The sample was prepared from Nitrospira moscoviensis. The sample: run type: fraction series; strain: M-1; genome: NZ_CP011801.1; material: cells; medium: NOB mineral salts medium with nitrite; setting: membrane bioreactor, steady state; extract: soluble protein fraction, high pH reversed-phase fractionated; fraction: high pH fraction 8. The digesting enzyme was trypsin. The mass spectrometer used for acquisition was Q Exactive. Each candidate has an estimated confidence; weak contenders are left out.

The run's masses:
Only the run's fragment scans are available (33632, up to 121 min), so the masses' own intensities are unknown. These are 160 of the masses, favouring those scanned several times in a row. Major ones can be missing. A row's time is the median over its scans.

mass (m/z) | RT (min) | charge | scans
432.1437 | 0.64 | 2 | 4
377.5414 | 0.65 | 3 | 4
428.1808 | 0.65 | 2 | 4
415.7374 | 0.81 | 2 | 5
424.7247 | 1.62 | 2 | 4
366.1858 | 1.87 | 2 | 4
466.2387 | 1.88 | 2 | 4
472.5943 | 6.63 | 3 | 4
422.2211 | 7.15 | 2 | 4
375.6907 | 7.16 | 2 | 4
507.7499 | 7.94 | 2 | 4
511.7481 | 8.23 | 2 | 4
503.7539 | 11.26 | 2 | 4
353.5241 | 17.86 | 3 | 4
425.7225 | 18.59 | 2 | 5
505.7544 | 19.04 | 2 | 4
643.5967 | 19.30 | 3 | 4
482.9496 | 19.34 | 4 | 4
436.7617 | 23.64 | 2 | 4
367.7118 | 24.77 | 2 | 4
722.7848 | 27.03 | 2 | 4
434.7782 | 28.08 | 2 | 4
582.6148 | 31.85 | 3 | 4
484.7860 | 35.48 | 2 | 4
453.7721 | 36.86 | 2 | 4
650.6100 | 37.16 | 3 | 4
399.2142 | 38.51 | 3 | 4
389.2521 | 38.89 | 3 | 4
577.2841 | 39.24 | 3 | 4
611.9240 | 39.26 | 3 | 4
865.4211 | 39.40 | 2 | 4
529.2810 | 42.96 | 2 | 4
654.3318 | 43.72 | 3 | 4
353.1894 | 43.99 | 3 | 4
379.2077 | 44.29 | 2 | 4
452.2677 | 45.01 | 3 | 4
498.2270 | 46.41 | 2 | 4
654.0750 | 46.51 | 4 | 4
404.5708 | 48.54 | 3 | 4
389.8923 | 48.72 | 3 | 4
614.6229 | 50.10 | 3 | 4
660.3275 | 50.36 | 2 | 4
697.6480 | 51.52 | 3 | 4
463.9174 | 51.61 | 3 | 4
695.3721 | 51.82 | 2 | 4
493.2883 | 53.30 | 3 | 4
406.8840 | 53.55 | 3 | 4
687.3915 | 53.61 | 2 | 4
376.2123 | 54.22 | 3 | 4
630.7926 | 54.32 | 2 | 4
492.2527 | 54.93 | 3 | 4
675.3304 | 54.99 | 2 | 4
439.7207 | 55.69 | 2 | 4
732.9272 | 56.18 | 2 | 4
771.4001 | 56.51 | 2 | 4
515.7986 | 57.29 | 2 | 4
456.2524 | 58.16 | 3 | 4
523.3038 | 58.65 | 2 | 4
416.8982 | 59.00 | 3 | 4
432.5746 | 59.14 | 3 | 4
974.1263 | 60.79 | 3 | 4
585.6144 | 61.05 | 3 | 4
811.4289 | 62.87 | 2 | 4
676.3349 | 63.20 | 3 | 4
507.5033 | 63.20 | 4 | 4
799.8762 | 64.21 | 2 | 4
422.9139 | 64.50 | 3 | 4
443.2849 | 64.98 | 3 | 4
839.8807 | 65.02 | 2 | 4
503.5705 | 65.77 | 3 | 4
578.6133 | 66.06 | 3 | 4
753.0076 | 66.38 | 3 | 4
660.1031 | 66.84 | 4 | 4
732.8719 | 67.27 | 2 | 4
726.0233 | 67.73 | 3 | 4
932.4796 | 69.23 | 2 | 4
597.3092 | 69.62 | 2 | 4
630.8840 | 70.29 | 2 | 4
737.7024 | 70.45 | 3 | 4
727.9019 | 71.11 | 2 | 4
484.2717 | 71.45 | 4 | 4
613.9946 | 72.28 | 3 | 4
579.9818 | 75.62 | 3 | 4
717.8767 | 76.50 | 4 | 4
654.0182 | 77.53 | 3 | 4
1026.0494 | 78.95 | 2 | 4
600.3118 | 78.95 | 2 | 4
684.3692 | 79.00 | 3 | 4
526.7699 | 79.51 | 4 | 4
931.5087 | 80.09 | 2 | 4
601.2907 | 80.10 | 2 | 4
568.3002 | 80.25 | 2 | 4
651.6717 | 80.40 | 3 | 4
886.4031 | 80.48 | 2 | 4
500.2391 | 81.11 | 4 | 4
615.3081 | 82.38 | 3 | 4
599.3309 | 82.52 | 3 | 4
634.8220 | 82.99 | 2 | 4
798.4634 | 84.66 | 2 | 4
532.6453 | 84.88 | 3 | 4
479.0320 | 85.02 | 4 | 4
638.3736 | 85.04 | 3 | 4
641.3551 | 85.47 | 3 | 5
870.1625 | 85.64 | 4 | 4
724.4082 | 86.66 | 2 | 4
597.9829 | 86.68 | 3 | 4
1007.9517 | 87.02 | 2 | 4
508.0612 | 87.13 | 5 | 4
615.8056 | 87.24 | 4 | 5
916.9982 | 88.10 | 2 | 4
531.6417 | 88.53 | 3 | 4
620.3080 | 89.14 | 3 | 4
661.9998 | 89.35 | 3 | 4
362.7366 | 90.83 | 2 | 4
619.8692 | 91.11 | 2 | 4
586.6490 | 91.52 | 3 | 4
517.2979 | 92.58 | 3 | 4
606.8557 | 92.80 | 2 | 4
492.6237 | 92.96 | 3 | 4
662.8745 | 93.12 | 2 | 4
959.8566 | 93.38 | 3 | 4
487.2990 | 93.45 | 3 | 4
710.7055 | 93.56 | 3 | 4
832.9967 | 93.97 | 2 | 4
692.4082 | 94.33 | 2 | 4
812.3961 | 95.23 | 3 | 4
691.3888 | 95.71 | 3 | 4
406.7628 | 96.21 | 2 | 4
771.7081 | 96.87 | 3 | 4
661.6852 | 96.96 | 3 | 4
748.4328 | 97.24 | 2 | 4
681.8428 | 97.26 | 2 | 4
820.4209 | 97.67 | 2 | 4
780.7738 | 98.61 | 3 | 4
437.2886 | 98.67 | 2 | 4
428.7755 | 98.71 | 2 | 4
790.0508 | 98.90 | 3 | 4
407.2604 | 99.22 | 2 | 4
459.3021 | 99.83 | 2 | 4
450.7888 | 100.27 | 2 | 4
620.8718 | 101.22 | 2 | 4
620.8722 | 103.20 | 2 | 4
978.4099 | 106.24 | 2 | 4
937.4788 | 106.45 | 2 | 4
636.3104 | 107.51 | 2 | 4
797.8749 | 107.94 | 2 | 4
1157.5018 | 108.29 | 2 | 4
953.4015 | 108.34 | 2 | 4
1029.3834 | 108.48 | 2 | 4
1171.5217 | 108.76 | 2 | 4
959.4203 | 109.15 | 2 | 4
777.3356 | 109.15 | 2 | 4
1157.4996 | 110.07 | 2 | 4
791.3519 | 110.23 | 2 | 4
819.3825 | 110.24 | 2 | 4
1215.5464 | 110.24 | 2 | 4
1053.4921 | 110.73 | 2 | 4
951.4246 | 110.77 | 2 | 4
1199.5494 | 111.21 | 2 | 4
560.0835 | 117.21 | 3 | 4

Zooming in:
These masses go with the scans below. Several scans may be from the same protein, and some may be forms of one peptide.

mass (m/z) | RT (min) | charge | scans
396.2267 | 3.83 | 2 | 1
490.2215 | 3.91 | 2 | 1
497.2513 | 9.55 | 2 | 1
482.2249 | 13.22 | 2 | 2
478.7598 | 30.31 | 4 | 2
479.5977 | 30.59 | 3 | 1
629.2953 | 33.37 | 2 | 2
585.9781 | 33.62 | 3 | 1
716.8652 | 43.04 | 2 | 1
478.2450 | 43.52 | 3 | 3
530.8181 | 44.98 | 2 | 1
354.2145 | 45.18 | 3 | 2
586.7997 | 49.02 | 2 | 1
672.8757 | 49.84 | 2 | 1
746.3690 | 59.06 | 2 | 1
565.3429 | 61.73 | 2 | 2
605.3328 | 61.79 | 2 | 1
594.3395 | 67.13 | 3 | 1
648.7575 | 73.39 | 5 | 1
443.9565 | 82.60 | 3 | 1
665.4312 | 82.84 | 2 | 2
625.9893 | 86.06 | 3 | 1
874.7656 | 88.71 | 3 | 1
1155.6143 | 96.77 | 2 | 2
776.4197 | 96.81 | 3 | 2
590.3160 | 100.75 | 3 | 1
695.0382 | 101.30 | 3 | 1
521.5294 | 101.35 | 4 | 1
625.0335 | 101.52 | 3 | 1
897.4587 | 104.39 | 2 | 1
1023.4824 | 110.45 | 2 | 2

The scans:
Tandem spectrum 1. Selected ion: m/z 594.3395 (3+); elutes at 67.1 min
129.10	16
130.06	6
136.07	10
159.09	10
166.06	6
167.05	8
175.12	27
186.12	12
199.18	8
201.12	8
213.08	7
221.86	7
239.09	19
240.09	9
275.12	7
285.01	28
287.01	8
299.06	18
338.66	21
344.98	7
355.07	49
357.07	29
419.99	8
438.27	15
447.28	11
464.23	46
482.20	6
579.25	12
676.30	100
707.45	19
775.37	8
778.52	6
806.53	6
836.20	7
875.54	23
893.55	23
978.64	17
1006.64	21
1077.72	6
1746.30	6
Marked peaks: {"175.12": "y1 +R", "464.23": "y4 +SMA", "579.25": "y5 +D", "676.30": "y6 +P", "338.66": "y6^2+", "775.37": "y7 +V", "707.45": "b7", "893.55": "b9 +VS", "447.28": "b9^2+", "1006.64": "b10 +L", "875.54": "b9-H2O", "438.27": "b9-H2O^2+", "199.18": "a2", "978.64": "a10", "201.12": "internal SL", "213.08": "internal PD"}
Best candidate: LIRPGLGVSLVPDSMAR (firm)

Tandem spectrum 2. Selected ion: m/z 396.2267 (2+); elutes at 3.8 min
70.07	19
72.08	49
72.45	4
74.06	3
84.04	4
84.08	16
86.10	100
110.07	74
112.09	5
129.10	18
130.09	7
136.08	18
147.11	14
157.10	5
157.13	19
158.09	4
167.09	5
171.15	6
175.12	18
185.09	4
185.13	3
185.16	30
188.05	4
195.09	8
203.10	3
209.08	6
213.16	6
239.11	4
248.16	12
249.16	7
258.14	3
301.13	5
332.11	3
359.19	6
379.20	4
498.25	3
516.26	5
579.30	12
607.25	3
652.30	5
Marked peaks: {"147.11": "y1 +K", "248.16": "y2 +T", "579.30": "y5 +TTE", "213.16": "b2 +VI", "129.10": "y1-H2O", "130.09": "y1-NH3", "359.19": "y3-H2O", "185.16": "a2", "185.09": "internal TT-H2O", "203.10": "internal TT", "72.08": "Imm-V", "74.06": "Imm-T", "84.04": "Imm-E-H2O", "84.08": "Imm-K-NH3", "86.10": "Imm-L/I"}
Best candidate: VITTETK (good)

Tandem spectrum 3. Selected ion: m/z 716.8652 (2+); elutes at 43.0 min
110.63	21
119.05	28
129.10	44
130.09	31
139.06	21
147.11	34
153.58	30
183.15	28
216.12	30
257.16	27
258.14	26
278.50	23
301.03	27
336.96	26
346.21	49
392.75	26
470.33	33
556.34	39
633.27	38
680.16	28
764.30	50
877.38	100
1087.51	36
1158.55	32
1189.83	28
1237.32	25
Marked peaks: {"147.11": "y1 +K", "346.21": "y3 +AQ", "556.34": "y5 +PI", "633.27": "b5", "764.30": "b6 +M", "877.38": "b7 +L", "1087.51": "b9 +PI", "1158.55": "b10 +A", "129.10": "y1-H2O", "130.09": "y1-NH3", "257.16": "y2-H2O", "258.14": "y2-NH3"}
Best candidate: MRTEDMLPIAQK (firm)

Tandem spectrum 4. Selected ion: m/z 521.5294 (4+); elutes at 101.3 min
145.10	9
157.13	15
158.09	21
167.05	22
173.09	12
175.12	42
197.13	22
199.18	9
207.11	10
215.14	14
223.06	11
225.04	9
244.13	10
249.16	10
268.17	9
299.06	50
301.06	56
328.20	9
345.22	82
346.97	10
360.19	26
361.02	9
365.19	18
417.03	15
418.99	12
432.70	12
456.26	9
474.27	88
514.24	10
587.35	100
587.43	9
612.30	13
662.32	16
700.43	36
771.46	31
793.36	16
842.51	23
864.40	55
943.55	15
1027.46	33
Marked peaks: {"175.12": "y1 +R", "345.22": "y3 +GI", "474.27": "y4 +E", "587.35": "y5 +L", "700.43": "y6 +I", "771.46": "y7 +A", "842.51": "y8 +A", "943.55": "y9 +T", "365.19": "b3 +LNH", "662.32": "b6 +PEA", "793.36": "b7 +M", "864.40": "b8 +A", "432.70": "b8^2+", "1027.46": "b9 +Y", "514.24": "b9^2+", "158.09": "y1-NH3", "328.20": "y3-NH3", "456.26": "y4-H2O", "612.30": "b11-H2O^2+", "145.10": "internal TA-CO", "173.09": "internal TA", "197.13": "internal LT-H2O", "215.14": "internal LT", "244.13": "internal TAA"}
Best candidate: LNHPEAMAYLTAAILEGIR (firm)

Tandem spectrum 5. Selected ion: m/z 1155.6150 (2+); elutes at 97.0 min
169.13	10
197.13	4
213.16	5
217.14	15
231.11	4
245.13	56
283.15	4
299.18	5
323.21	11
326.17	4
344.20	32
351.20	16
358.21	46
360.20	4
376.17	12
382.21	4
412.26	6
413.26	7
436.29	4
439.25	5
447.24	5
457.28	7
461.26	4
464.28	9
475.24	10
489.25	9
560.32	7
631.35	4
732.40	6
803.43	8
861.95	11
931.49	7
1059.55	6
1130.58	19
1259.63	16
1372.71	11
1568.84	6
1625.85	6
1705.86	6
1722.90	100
Marked peaks: {"560.32": "y5", "631.35": "y6 +A", "732.40": "y7 +T", "803.43": "y8 +A", "931.49": "y9 +Q", "1059.55": "y10 +Q", "1130.58": "y11 +A", "1259.63": "y12 +E", "1372.71": "y13 +I", "1568.84": "y15 +PV", "1625.85": "y16 +G", "1722.90": "y17 +P", "861.95": "y17^2+", "245.13": "b2 +LM", "358.21": "b3 +I", "489.25": "b4 +M", "1705.86": "y17-NH3", "217.14": "a2", "461.26": "a4", "169.13": "internal VP-CO", "197.13": "internal VP", "213.16": "internal VI", "231.11": "internal MV", "344.20": "internal IMV", "351.20": "internal VPGP", "376.17": "internal MIM", "439.25": "internal PVIE", "464.28": "internal PGPVI", "475.24": "internal MIMV"}
Best candidate: LMIMVPGPVIEAQQATASLQGR (firm)

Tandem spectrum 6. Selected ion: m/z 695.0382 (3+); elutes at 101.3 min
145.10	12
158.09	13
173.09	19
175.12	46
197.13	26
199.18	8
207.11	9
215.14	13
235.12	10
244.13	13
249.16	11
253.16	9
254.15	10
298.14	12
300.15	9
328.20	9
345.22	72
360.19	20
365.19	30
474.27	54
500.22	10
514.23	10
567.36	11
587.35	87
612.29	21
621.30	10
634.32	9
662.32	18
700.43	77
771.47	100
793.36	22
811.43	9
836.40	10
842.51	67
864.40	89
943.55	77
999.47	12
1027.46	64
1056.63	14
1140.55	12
Same neutral mass as scan 4, at another charge and at about the same time. The peaks in common include that scan's y1, y3, y4, y5, y6, y7, y8 and y9.
Marked peaks: {"175.12": "y1 +R", "345.22": "y3 +GI", "474.27": "y4 +E", "587.35": "y5 +L", "700.43": "y6 +I", "771.47": "y7 +A", "842.51": "y8 +A", "943.55": "y9 +T", "1056.63": "y10 +L", "811.43": "y15^2+", "365.19": "b3 +LNH", "662.32": "b6 +PEA", "793.36": "b7 +M", "864.40": "b8 +A", "1027.46": "b9 +Y", "514.23": "b9^2+", "1140.55": "b10 +L", "621.30": "b11^2+ +T", "158.09": "y1-NH3", "328.20": "y3-NH3", "612.29": "b11-H2O^2+", "836.40": "a8", "999.47": "a9", "145.10": "internal TA-CO", "173.09": "internal TA", "197.13": "internal LT-H2O", "215.14": "internal LT", "244.13": "internal TAA", "298.14": "internal PEA", "300.15": "internal LEG", "500.22": "internal PEAMA"}
Best candidate: LNHPEAMAYLTAAILEGIR (firm)

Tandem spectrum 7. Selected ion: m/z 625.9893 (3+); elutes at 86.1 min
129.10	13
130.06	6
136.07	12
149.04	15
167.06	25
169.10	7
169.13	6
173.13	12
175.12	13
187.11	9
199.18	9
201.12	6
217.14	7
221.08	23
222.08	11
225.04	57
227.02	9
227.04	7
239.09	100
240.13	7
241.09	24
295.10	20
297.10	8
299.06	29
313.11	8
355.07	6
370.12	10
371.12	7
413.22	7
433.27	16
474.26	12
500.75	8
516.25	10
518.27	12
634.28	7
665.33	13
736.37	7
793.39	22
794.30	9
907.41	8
Marked peaks: {"474.26": "y4", "634.28": "y5 +C(cam)", "794.30": "y6 +C(cam)", "907.41": "y7 +L", "201.12": "b2 +SI", "129.10": "y1-H2O", "173.13": "a2"}
Best candidate: SIDKDLLAILC(cam)C(cam)PETK (good)

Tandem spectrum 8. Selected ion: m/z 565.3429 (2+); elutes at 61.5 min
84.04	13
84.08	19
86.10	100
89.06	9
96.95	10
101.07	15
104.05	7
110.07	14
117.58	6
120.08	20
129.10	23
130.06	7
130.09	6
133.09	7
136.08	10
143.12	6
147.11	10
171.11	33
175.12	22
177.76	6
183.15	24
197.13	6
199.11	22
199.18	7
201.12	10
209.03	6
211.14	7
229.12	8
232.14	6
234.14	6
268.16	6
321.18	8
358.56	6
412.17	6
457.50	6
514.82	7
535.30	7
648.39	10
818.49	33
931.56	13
Marked peaks: {"147.11": "y1 +K", "234.14": "y2 +S", "321.18": "y3 +S", "535.30": "y5 +TL", "648.39": "y6 +L", "818.49": "y8 +GL", "514.82": "y10^2+ +PI", "199.11": "b2 +TP", "129.10": "y1-H2O", "130.09": "y1-NH3", "171.11": "a2", "183.15": "internal PI-CO", "201.12": "internal LS", "211.14": "internal PI", "268.16": "internal PIG", "84.08": "Imm-K-NH3", "86.10": "Imm-L/I"}
Best candidate: TPIGLLTLSSK (firm)

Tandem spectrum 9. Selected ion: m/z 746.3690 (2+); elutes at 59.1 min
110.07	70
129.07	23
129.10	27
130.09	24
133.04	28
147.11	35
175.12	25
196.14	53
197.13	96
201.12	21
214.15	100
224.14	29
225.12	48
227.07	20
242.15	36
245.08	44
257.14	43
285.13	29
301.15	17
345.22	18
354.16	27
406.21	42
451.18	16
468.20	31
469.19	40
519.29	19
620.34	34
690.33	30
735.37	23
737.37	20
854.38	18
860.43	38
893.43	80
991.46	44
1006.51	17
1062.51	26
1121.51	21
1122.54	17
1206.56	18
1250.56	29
Marked peaks: {"147.11": "y1 +K", "406.21": "y3 +C(cam)V", "519.29": "y4 +L", "620.34": "y5 +T", "735.37": "y6 +D", "893.43": "y8 +GT", "1006.51": "y9 +L", "242.15": "b2 +QL", "129.10": "y1-H2O", "130.09": "y1-NH3", "224.14": "b2-H2O", "225.12": "b2-NH3", "354.16": "b3-NH3", "468.20": "b4-H2O", "469.19": "b4-NH3", "854.38": "b8-H2O", "214.15": "a2", "737.37": "precursor-H2O^2+", "227.07": "internal ED-H2O", "245.08": "internal ED", "133.04": "Imm-C(cam)"}
Best candidate: QLEDLGTDTLC(cam)VK (firm)

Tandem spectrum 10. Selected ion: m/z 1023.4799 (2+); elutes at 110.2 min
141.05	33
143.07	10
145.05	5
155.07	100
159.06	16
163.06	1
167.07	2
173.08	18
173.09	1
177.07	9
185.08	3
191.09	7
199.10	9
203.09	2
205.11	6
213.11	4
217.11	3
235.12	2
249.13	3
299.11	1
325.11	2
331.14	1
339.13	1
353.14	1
Marked peaks: none made
Best candidate: none found

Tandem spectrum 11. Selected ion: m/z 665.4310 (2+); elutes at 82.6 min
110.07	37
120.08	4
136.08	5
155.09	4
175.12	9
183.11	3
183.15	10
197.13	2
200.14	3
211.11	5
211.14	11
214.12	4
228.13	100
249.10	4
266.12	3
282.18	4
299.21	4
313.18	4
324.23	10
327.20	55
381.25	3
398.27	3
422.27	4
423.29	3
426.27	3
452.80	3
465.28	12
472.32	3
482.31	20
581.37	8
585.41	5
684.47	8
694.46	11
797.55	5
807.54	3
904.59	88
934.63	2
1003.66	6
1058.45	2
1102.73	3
Marked peaks: {"175.12": "y1 +R", "482.31": "y4 +PPL", "581.37": "y5 +V", "694.46": "y6 +I", "807.54": "y7 +I", "904.59": "y8 +P", "452.80": "y8^2+", "1003.66": "y9 +V", "1102.73": "y10 +V", "228.13": "b2 +LN", "327.20": "b3 +V", "426.27": "b4 +V", "465.28": "y4-NH3", "211.11": "b2-NH3", "200.14": "a2", "299.21": "a3", "398.27": "a4", "183.15": "internal PI-CO", "197.13": "internal VP", "211.14": "internal PI", "214.12": "internal NV", "313.18": "internal NVV", "324.23": "internal PII", "423.29": "internal VPII"}
Best candidate: LNVVPIIVPPLR (firm)
Another precursor seems to contribute: HQNDYLGTEHLVLAILR (3+), giving b2 266.12, y4 472.32, y5 585.41, y6 684.47, y7 797.55, b9 1058.45

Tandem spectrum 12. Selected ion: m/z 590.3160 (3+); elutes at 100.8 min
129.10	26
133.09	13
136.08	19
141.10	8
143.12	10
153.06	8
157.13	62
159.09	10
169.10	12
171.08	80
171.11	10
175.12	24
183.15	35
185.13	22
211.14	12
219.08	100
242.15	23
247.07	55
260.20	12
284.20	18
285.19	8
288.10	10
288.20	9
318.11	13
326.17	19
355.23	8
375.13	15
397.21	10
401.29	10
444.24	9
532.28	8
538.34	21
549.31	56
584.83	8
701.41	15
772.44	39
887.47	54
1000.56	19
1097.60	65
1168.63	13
Marked peaks: {"175.12": "y1 +R", "288.20": "y2 +I", "401.29": "y3 +L", "538.34": "y4 +H", "701.41": "y5 +Y", "772.44": "y6 +A", "887.47": "y7 +D", "444.24": "y7^2+", "1000.56": "y8 +L", "1097.60": "y9 +P", "549.31": "y9^2+", "584.83": "y10^2+ +A", "247.07": "b2 +DM", "318.11": "b3 +A", "375.13": "b4 +G", "219.08": "a2", "141.10": "internal AP-CO", "143.12": "internal GL-CO", "157.13": "internal LA-CO", "169.10": "internal AP", "171.11": "internal GL", "183.15": "internal PL-CO", "185.13": "internal LA", "211.14": "internal PL", "242.15": "internal AGL", "284.20": "internal GLL", "326.17": "internal PLD", "355.23": "internal AGLL", "397.21": "internal APLD", "136.08": "Imm-Y"}
Best candidate: DMAGLLAPLDAYHLIR (firm)

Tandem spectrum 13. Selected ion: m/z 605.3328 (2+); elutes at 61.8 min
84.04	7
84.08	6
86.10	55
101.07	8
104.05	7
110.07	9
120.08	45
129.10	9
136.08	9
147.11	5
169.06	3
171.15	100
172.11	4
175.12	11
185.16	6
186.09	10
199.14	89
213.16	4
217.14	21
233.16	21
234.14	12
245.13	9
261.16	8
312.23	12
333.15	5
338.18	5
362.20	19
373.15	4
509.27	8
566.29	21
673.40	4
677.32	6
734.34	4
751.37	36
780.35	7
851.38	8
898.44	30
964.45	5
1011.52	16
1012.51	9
Marked peaks: {"147.11": "y1 +K", "234.14": "y2 +S", "362.20": "y4 +GA", "509.27": "y5 +F", "566.29": "y6 +G", "751.37": "y8 +GQ", "898.44": "y9 +F", "1011.52": "y10 +L", "199.14": "b2 +VV", "312.23": "b3 +L", "129.10": "y1-H2O", "677.32": "y7-NH3", "734.34": "y8-NH3", "171.15": "a2", "185.16": "internal VL-CO", "186.09": "internal GQ", "213.16": "internal VL", "233.16": "internal LF-CO", "261.16": "internal LF", "333.15": "internal FGQ", "84.04": "Imm-Q-NH3", "84.08": "Imm-K-NH3", "86.10": "Imm-L/I", "101.07": "Imm-Q", "120.08": "Imm-F"}
Best candidate: VVLFGQGFGASK (firm)

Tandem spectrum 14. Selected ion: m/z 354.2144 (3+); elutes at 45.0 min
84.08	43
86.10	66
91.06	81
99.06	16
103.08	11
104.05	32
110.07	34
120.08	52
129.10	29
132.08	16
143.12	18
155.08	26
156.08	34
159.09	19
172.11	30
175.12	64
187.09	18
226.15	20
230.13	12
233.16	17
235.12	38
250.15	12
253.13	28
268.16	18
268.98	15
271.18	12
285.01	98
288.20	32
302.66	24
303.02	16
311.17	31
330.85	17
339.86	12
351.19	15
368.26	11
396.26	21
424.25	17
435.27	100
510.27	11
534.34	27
Marked peaks: {"175.12": "y1 +R", "288.20": "y2 +L", "435.27": "y3 +F", "534.34": "y4 +V", "271.18": "y2-NH3", "510.27": "b5-NH3", "268.16": "internal PGI", "396.26": "internal KPGI", "84.08": "Imm-K-NH3", "86.10": "Imm-L/I", "104.05": "Imm-M", "120.08": "Imm-F"}
Best candidate: MKPGIVFLR (firm)

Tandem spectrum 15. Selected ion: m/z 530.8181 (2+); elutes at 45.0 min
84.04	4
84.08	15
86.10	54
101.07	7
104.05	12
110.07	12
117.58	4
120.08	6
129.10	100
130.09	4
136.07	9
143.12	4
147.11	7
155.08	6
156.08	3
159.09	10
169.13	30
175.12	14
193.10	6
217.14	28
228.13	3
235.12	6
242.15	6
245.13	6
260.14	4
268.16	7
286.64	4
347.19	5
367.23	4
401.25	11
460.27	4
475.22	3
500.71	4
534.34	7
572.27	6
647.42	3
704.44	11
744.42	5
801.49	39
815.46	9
Marked peaks: {"175.12": "y1 +R", "534.34": "y4 +VFL", "647.42": "y5 +I", "704.44": "y6 +G", "801.49": "y7 +P", "401.25": "y7^2+", "260.14": "b2 +MK", "268.16": "internal PGI", "367.23": "internal PGIV", "84.08": "Imm-K-NH3", "86.10": "Imm-L/I", "104.05": "Imm-M", "120.08": "Imm-F"}
Best candidate: MKPGIVFLR (firm)

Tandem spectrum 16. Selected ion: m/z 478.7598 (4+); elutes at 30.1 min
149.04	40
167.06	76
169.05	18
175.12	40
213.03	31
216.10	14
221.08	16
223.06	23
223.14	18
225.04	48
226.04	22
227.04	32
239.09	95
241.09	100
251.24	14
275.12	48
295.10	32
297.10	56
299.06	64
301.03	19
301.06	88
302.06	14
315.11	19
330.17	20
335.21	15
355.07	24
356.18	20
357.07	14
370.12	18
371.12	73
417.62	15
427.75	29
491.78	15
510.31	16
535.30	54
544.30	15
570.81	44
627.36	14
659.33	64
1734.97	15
Marked peaks: {"175.12": "y1 +R", "335.21": "y6^2+", "427.75": "y8^2+ +NA", "491.78": "y9^2+ +Q", "535.30": "y10^2+ +S", "570.81": "y11^2+ +A", "627.36": "y12^2+ +L", "275.12": "b2 +HH", "544.30": "b5 +VVA", "659.33": "b6 +D", "330.17": "b6^2+", "510.31": "y4-NH3", "356.18": "b3-H2O"}
Best candidate: HHVVADLASQNAAAPVRR (firm)

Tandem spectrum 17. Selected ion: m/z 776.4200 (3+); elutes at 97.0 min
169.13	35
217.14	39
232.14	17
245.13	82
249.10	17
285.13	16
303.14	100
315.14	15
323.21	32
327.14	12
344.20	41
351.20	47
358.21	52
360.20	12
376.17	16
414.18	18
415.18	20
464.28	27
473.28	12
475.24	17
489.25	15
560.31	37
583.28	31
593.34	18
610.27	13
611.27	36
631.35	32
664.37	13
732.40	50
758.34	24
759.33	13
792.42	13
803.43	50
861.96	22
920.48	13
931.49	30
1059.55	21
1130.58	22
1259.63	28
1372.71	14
Marked peaks: {"232.14": "y2 +GR", "360.20": "y3 +Q", "473.28": "y4 +L", "560.31": "y5 +S", "631.35": "y6 +A", "732.40": "y7 +T", "803.43": "y8 +A", "931.49": "y9 +Q", "1059.55": "y10 +Q", "1130.58": "y11 +A", "1259.63": "y12 +E", "1372.71": "y13 +I", "861.96": "y17^2+", "245.13": "b2 +LM", "358.21": "b3 +I", "217.14": "a2", "351.20": "internal VPGP", "464.28": "internal PGPVI"}
Best candidate: LMIM(ox)VPGPVIEAQQATASLQGR isolated at M+1 (tentative); alternatively LMIMVP(ox)GPVIEAQQATASLQGR isolated at M+1 (speculative)
The site of the modification is ambiguous.

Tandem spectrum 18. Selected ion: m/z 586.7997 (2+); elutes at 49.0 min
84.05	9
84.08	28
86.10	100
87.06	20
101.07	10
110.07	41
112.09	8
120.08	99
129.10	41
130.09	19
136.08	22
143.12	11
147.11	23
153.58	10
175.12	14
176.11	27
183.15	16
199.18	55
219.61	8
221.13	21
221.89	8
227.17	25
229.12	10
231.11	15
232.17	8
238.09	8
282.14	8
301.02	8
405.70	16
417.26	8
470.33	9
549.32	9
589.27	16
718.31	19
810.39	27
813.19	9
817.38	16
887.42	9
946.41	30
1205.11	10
Marked peaks: {"589.27": "y5", "718.31": "y6 +E", "817.38": "y7 +V", "946.41": "y8 +E", "227.17": "b2 +LL", "199.18": "a2", "86.10": "Imm-L/I", "112.09": "Imm-R-NH3"}
Best candidate: LLEVEMRPEG (good)

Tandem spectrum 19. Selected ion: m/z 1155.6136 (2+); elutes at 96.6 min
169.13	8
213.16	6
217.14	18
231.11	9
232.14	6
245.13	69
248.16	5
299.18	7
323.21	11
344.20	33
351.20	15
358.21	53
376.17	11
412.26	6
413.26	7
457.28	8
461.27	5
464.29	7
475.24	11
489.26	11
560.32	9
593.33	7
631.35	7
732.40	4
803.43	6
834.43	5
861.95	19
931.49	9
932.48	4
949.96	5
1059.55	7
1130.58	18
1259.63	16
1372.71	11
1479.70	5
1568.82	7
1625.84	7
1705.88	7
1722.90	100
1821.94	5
Same precursor as scan 5 and at about the same time. Recurring here: that scan's y10, y11, y12, y13, y15, y16, y17 and y17^2+.
Marked peaks: {"232.14": "y2 +GR", "560.32": "y5 +SLQ", "631.35": "y6 +A", "732.40": "y7 +T", "803.43": "y8 +A", "931.49": "y9 +Q", "1059.55": "y10 +Q", "1130.58": "y11 +A", "1259.63": "y12 +E", "1372.71": "y13 +I", "1568.82": "y15 +PV", "1625.84": "y16 +G", "1722.90": "y17 +P", "861.95": "y17^2+", "1821.94": "y18 +V", "245.13": "b2 +LM", "358.21": "b3 +I", "489.26": "b4 +M", "1705.88": "y17-NH3", "217.14": "a2", "213.16": "internal VI", "231.11": "internal MV", "344.20": "internal IMV", "351.20": "internal VPGP", "376.17": "internal MIM", "464.29": "internal PGPVI", "475.24": "internal MIMV", "593.33": "internal PGPVIE"}
Best candidate: LMIMVPGPVIEAQQATASLQGR (firm)

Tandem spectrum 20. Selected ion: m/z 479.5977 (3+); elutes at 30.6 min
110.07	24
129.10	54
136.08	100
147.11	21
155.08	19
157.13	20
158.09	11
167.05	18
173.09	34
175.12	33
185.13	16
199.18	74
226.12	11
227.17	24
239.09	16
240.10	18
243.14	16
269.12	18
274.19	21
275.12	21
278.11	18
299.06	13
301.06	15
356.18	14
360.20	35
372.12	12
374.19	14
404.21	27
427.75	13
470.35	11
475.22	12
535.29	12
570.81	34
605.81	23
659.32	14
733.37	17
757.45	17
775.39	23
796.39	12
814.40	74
Marked peaks: {"175.12": "y1 +R", "360.20": "y4 +GAG", "475.22": "y5 +D", "814.40": "y8 +PEL", "605.81": "y12^2+", "404.21": "y12^3+", "227.17": "b2 +IL", "158.09": "y1-NH3", "796.39": "y8-H2O", "199.18": "a2", "269.12": "internal PGN"}
Best candidate: ILPGNKPELDGAGR (good)

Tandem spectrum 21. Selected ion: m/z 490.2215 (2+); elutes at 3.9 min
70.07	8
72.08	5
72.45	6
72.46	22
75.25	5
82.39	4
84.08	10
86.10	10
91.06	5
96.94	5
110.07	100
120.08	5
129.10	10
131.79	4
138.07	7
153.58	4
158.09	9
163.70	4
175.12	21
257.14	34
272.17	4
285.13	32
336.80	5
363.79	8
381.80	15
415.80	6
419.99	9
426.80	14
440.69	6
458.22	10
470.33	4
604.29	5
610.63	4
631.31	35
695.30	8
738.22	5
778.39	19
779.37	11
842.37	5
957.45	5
Marked peaks: {"175.12": "y1 +R", "695.30": "y7", "842.37": "y8 +F", "285.13": "b2 +HF", "158.09": "y1-NH3", "631.31": "y7-CH4SO", "778.39": "y8-CH4SO", "257.14": "a2", "458.22": "precursor-CH4SO^2+", "110.07": "Imm-H", "120.08": "Imm-F"}
Best candidate: HFGM(ox)TAGSR (good)

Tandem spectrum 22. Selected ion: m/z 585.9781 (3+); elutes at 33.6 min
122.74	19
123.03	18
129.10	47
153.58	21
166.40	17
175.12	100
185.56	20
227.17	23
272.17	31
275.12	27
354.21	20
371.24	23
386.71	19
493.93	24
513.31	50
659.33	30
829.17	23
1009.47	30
Against scan 16, this peptide measures about 156.10 Da lighter. Shared peaks include scan 16's b2, b6 and y1.
Marked peaks: {"175.12": "y1 +R", "371.24": "y3 +PV", "513.31": "y5 +AA", "275.12": "b2 +HH", "659.33": "b6", "386.71": "b7^2+ +L", "354.21": "y3-NH3"}
Best candidate: HHVVADLASQNAAAPVR (good)

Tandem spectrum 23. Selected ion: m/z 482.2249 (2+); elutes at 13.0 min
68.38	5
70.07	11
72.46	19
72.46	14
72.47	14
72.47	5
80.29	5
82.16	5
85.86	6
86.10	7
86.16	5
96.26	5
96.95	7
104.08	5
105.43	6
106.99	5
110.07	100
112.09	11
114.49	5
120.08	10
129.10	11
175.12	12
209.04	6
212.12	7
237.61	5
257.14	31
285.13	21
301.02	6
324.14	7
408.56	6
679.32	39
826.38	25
Against scan 21, the neutral mass is about 15.99 Da lighter. Recurring here: that scan's b2 and y1. Shifted by that mass: scan 21's y7 to 679.32, y8 to 826.38.
Marked peaks: {"175.12": "y1 +R", "679.32": "y7", "826.38": "y8 +F", "285.13": "b2 +HF", "324.14": "b3-H2O", "257.14": "a2", "110.07": "Imm-H", "112.09": "Imm-R-NH3", "120.08": "Imm-F"}
Best candidate: HFGMTAGSR (good)

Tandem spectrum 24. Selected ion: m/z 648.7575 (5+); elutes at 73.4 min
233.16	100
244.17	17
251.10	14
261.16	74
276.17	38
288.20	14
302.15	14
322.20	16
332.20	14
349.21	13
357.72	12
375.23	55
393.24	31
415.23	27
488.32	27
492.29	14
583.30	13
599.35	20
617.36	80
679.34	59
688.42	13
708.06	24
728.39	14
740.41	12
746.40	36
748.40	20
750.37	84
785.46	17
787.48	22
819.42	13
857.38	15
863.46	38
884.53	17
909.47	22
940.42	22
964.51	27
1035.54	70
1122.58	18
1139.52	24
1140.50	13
Marked peaks: {"276.17": "y2 +TR", "375.23": "y3 +V", "488.32": "y4 +I", "617.36": "y5 +E", "746.40": "y6 +E", "909.47": "y7 +Y", "1139.52": "y9 +DD", "322.20": "b6^2+", "599.35": "y5-H2O", "728.39": "y6-H2O"}
Best candidate: LPPVVHLAAVPTGVKPKPEAVDDYEEIVTR (good)
Another precursor seems to contribute: LFATLAGSWTTK (2+), giving b2 261.16, b3 332.20, y3 349.21, y6 679.34, y7 750.37, y8 863.46, y9 964.51, y10 1035.54

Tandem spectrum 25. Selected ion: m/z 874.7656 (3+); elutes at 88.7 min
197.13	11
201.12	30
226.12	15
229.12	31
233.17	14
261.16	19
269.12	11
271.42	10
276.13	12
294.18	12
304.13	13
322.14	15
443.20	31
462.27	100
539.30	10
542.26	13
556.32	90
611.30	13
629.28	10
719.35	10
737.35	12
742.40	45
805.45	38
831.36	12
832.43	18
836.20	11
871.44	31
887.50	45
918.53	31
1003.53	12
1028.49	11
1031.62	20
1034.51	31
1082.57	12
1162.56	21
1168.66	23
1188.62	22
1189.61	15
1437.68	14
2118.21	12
Marked peaks: {"556.32": "y5", "742.40": "y6 +W", "871.44": "y7 +E", "1034.51": "y8 +Y", "1162.56": "y9 +Q", "1437.68": "y11 +FQ", "719.35": "y11^2+", "539.30": "y5-NH3", "269.12": "internal PGN"}
Best candidate: IKEVSPEAMTVFQQYEWPGNIR (good)
Another precursor seems to contribute: GTYIFHLIPSGILYR (2+), giving b3 322.14, y7 805.45, b7 832.43, y8 918.53, y9 1031.62

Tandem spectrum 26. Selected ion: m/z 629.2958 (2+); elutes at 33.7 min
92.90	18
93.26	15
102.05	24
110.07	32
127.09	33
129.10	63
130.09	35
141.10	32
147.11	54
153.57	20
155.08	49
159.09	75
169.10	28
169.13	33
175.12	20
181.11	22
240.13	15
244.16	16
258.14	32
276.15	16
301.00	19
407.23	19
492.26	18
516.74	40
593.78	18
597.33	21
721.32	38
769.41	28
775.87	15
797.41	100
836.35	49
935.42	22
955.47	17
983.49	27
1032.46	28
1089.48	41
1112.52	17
Marked peaks: {"175.12": "y1 +R", "492.26": "y4 +VMS", "721.32": "y6 +ND", "836.35": "y7 +D", "935.42": "y8 +V", "1032.46": "y9 +P", "516.74": "y9^2+", "1089.48": "y10 +G", "593.78": "y11^2+ +P", "169.10": "b2 +AP", "141.10": "a2"}
Best candidate: APGPVDNDVMSR (firm)

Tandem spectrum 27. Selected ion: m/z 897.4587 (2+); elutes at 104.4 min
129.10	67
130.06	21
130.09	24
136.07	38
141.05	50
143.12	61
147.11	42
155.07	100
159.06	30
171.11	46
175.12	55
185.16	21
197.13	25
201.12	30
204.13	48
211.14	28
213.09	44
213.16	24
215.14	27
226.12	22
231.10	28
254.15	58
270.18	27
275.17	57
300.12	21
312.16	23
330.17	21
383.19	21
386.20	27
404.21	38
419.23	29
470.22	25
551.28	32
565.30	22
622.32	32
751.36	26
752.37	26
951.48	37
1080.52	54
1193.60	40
Marked peaks: {"147.11": "y1 +K", "204.13": "y2 +G", "275.17": "y3 +A", "404.21": "y4 +E", "551.28": "y5 +F", "622.32": "y6 +A", "751.36": "y7 +E", "951.48": "y9 +SL", "1080.52": "y10 +E", "1193.60": "y11 +I", "171.11": "b2 +GL", "129.10": "y1-H2O", "130.09": "y1-NH3", "386.20": "y4-H2O", "254.15": "b3-H2O", "383.19": "b4-H2O", "470.22": "b5-H2O", "143.12": "a2", "197.13": "internal LT-H2O", "201.12": "internal SL", "213.09": "internal TE-H2O", "215.14": "internal LT", "231.10": "internal TE", "312.16": "internal ESL-H2O", "330.17": "internal ESL"}
Best candidate: GLTESLIESLEAFEAGK (firm)

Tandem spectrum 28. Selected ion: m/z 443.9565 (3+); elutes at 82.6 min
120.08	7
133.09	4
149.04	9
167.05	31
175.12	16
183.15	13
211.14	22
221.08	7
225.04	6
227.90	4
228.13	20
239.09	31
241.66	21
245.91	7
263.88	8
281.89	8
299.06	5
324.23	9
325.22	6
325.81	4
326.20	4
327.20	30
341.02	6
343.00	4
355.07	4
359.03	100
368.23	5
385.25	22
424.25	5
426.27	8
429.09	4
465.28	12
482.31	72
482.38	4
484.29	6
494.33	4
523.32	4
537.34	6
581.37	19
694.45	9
Same neutral mass as scan 11, at another charge and at about the same time. Shared peaks include scan 11's b2, b3, b4, y1, y4, y5 and y6.
Marked peaks: {"175.12": "y1 +R", "385.25": "y3 +PL", "482.31": "y4 +P", "241.66": "y4^2+", "581.37": "y5 +V", "694.45": "y6 +I", "228.13": "b2 +LN", "327.20": "b3 +V", "426.27": "b4 +V", "523.32": "b5 +P", "368.23": "y3-NH3", "465.28": "y4-NH3", "183.15": "internal PI-CO", "211.14": "internal PI", "324.23": "internal PII"}
Best candidate: LNVVPIIVPPLR (firm)

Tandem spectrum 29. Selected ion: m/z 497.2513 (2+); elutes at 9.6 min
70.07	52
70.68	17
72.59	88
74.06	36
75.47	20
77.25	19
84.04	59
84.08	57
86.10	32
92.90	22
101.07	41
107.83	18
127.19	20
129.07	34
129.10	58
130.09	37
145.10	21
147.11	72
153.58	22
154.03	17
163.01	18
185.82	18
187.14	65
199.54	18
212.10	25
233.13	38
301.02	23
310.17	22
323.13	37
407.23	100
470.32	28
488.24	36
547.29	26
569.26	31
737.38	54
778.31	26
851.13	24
Marked peaks: {"147.11": "y1 +K", "310.17": "y2 +Y", "407.23": "y3 +P", "737.38": "y7", "129.10": "y1-H2O", "130.09": "y1-NH3", "547.29": "y5-H2O", "569.26": "b6-H2O", "101.07": "a1", "488.24": "precursor-H2O^2+", "70.07": "Imm-P", "74.06": "Imm-T", "84.04": "Imm-Q-NH3", "84.08": "Imm-K-NH3"}
Best candidate: QQTAGTPYK (firm)

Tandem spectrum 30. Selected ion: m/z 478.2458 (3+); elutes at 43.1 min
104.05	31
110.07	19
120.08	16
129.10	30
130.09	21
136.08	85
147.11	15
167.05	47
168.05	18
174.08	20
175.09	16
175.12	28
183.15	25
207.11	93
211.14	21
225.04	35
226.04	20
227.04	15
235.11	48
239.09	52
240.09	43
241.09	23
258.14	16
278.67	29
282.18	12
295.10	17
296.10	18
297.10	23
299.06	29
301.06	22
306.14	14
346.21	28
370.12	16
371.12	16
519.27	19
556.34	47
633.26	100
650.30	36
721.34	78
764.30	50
The same neutral mass as scan 3, at another charge and at about the same time. Recurring here: that scan's b5, b6, y1, y3 and y5.
Marked peaks: {"147.11": "y1 +K", "346.21": "y3 +AQ", "556.34": "y5 +PI", "278.67": "y5^2+", "633.26": "b5", "764.30": "b6 +M", "129.10": "y1-H2O", "130.09": "y1-NH3", "258.14": "y2-NH3", "282.18": "internal PIA", "104.05": "Imm-M"}
Best candidate: MRTEDMLPIAQK (good)
Another precursor seems to contribute: AYAMTGWR (2+), giving y1 175.12, b2 235.11, b3 306.14, y4 519.27, y5 650.30, y6 721.34

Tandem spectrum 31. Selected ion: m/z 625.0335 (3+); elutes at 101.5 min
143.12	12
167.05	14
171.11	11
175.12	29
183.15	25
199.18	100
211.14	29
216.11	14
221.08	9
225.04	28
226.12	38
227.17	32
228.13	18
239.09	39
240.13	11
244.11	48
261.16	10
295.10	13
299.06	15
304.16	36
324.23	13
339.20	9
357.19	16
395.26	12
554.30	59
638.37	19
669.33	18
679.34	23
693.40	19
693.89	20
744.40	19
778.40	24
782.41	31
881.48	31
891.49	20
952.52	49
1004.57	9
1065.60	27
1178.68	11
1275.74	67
Marked peaks: {"175.12": "y1 +R", "304.16": "y2 +E", "554.30": "y4 +HL", "669.33": "y5 +D", "782.41": "y6 +L", "881.48": "y7 +V", "952.52": "y8 +A", "1065.60": "y9 +L", "1178.68": "y10 +L", "1275.74": "y11 +P", "638.37": "y11^2+", "227.17": "b2 +LL", "693.40": "y12-H2O^2+", "199.18": "a2", "143.12": "internal LG-CO", "171.11": "internal LG", "183.15": "internal PL-CO", "211.14": "internal PL", "226.12": "internal QP", "228.13": "internal VQ", "324.23": "internal PLL", "339.20": "internal QPL", "395.26": "internal PLLA", "693.89": "y12-H2O^2+ isotope"}
Best candidate: LLGSVQPLLAVLDHLER (firm)
Another precursor seems to contribute: GWLLVFLDER (2+), giving b2 244.11, y5 679.34, y6 778.40, y7 891.49, y8 1004.57

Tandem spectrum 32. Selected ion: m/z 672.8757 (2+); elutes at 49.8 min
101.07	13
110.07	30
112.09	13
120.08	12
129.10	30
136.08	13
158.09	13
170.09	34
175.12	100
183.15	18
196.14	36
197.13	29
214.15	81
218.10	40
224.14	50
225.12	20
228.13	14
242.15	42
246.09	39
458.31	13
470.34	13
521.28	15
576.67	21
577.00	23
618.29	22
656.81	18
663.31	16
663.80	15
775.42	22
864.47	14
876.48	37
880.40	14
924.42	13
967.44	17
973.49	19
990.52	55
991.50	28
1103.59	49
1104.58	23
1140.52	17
Marked peaks: {"175.12": "y1 +R", "458.31": "y4 +VLA", "775.42": "y7 +STE", "876.48": "y8 +T", "990.52": "y9 +N", "1103.59": "y10 +I", "242.15": "b2 +QL", "158.09": "y1-NH3", "973.49": "y9-NH3", "224.14": "b2-H2O", "225.12": "b2-NH3", "101.07": "a1", "214.15": "a2", "228.13": "internal IN", "112.09": "Imm-R-NH3"}
Best candidate: QLINTSTEVLAR (firm)

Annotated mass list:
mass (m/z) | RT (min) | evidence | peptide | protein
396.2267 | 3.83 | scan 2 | VITTETK | pycB
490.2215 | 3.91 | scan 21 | HFGM(ox)TAGSR | IPT/TIG domain-containing protein (A0A0K2GD69)
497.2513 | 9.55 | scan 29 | QQTAGTPYK | Uncharacterized protein (A0A0K2G6Z0)
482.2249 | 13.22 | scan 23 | HFGMTAGSR | IPT/TIG domain-containing protein (A0A0K2GD69)
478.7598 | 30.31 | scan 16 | HHVVADLASQNAAAPVRR | DUF5666 domain-containing protein (A0A0K2GJD1)
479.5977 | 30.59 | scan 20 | ILPGNKPELDGAGR | Uncharacterized protein (A0A0K2G6Z0)
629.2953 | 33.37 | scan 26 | APGPVDNDVMSR | pycB
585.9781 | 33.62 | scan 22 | HHVVADLASQNAAAPVR | DUF5666 domain-containing protein (A0A0K2GJD1)
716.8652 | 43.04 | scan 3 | MRTEDMLPIAQK | pycB
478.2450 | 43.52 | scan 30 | MRTEDMLPIAQK | pycB
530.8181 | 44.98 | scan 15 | MKPGIVFLR | DUF5666 domain-containing protein (A0A0K2GJD1)
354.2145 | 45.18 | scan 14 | MKPGIVFLR | DUF5666 domain-containing protein (A0A0K2GJD1)
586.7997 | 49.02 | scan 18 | LLEVEMRPEG | ntrX
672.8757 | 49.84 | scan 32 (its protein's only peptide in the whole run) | QLINTSTEVLAR | dnaC (rests on one peptide)
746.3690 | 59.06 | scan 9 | QLEDLGTDTLC(cam)VK | pycB
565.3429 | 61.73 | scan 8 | TPIGLLTLSSK | DUF5666 domain-containing protein (A0A0K2GJD1)
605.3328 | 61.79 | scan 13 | VVLFGQGFGASK | IPT/TIG domain-containing protein (A0A0K2GD69)
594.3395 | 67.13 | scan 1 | LIRPGLGVSLVPDSMAR | Peptidase S1C, HtrA family (A0A0K2G8P6)
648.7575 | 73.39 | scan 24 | LPPVVHLAAVPTGVKPKPEAVDDYEEIVTR | Uncharacterized protein (A0A0K2G6Z0)
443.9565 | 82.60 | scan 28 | LNVVPIIVPPLR | ntrX
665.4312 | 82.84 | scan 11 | LNVVPIIVPPLR | ntrX
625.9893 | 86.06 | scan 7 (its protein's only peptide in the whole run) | SIDKDLLAILC(cam)C(cam)PETK | Uncharacterized protein (A0A0K2G6W1) (rests on one peptide)
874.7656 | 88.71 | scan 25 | IKEVSPEAMTVFQQYEWPGNIR | ntrX
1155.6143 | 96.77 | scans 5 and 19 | LMIMVPGPVIEAQQATASLQGR | ntrX
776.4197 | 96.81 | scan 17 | LMIM(ox)VPGPVIEAQQATASLQGR isolated at M+1 (site uncertain) | ntrX
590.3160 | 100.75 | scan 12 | DMAGLLAPLDAYHLIR | pycB
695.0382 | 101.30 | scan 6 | LNHPEAMAYLTAAILEGIR | ureA
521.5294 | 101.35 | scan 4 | LNHPEAMAYLTAAILEGIR | ureA
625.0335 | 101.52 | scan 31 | LLGSVQPLLAVLDHLER | Uncharacterized protein (A0A0K2G6Z0)
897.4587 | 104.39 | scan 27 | GLTESLIESLEAFEAGK | Uncharacterized protein (A0A0K2G6Z0)
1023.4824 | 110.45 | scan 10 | unknown | -

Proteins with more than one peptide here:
- Scans 2, 3, 9, 12, 26 and 30: 5 peptides of Pyruvate carboxylase subunit B (pycB, A0A0K2G978). These scans cover residues 64-75, 203-231, 401-407 and 417-428 of its 651 residues.
- Scans 5, 11, 17, 18, 19, 25 and 28: 4 peptides of Nitrogen assimilation regulatory protein NtrX (ntrX, A0A0K2G9K9). These scans cover residues 301-312, 337-358, 367-388 and 455-464 of its 464 residues.
- Scans 8, 14, 15, 16 and 22: 4 peptides of DUF5666 domain-containing protein (NITMOv2_4586, A0A0K2GJD1). These scans cover residues 67-86 and 248-265 of its 327 residues.
- Scans 13, 21 and 23: 2 peptides of IPT/TIG domain-containing protein (NITMOv2_2480, A0A0K2GD69). These scans cover residues 130-138 and 227-238 of its 568 residues.
- Scans 20, 24, 27, 29 and 31: 5 peptides of Uncharacterized protein (NITMOv2_0303, A0A0K2G6Z0). These scans cover residues 24-53, 56-98 and 125-138 of its 140 residues.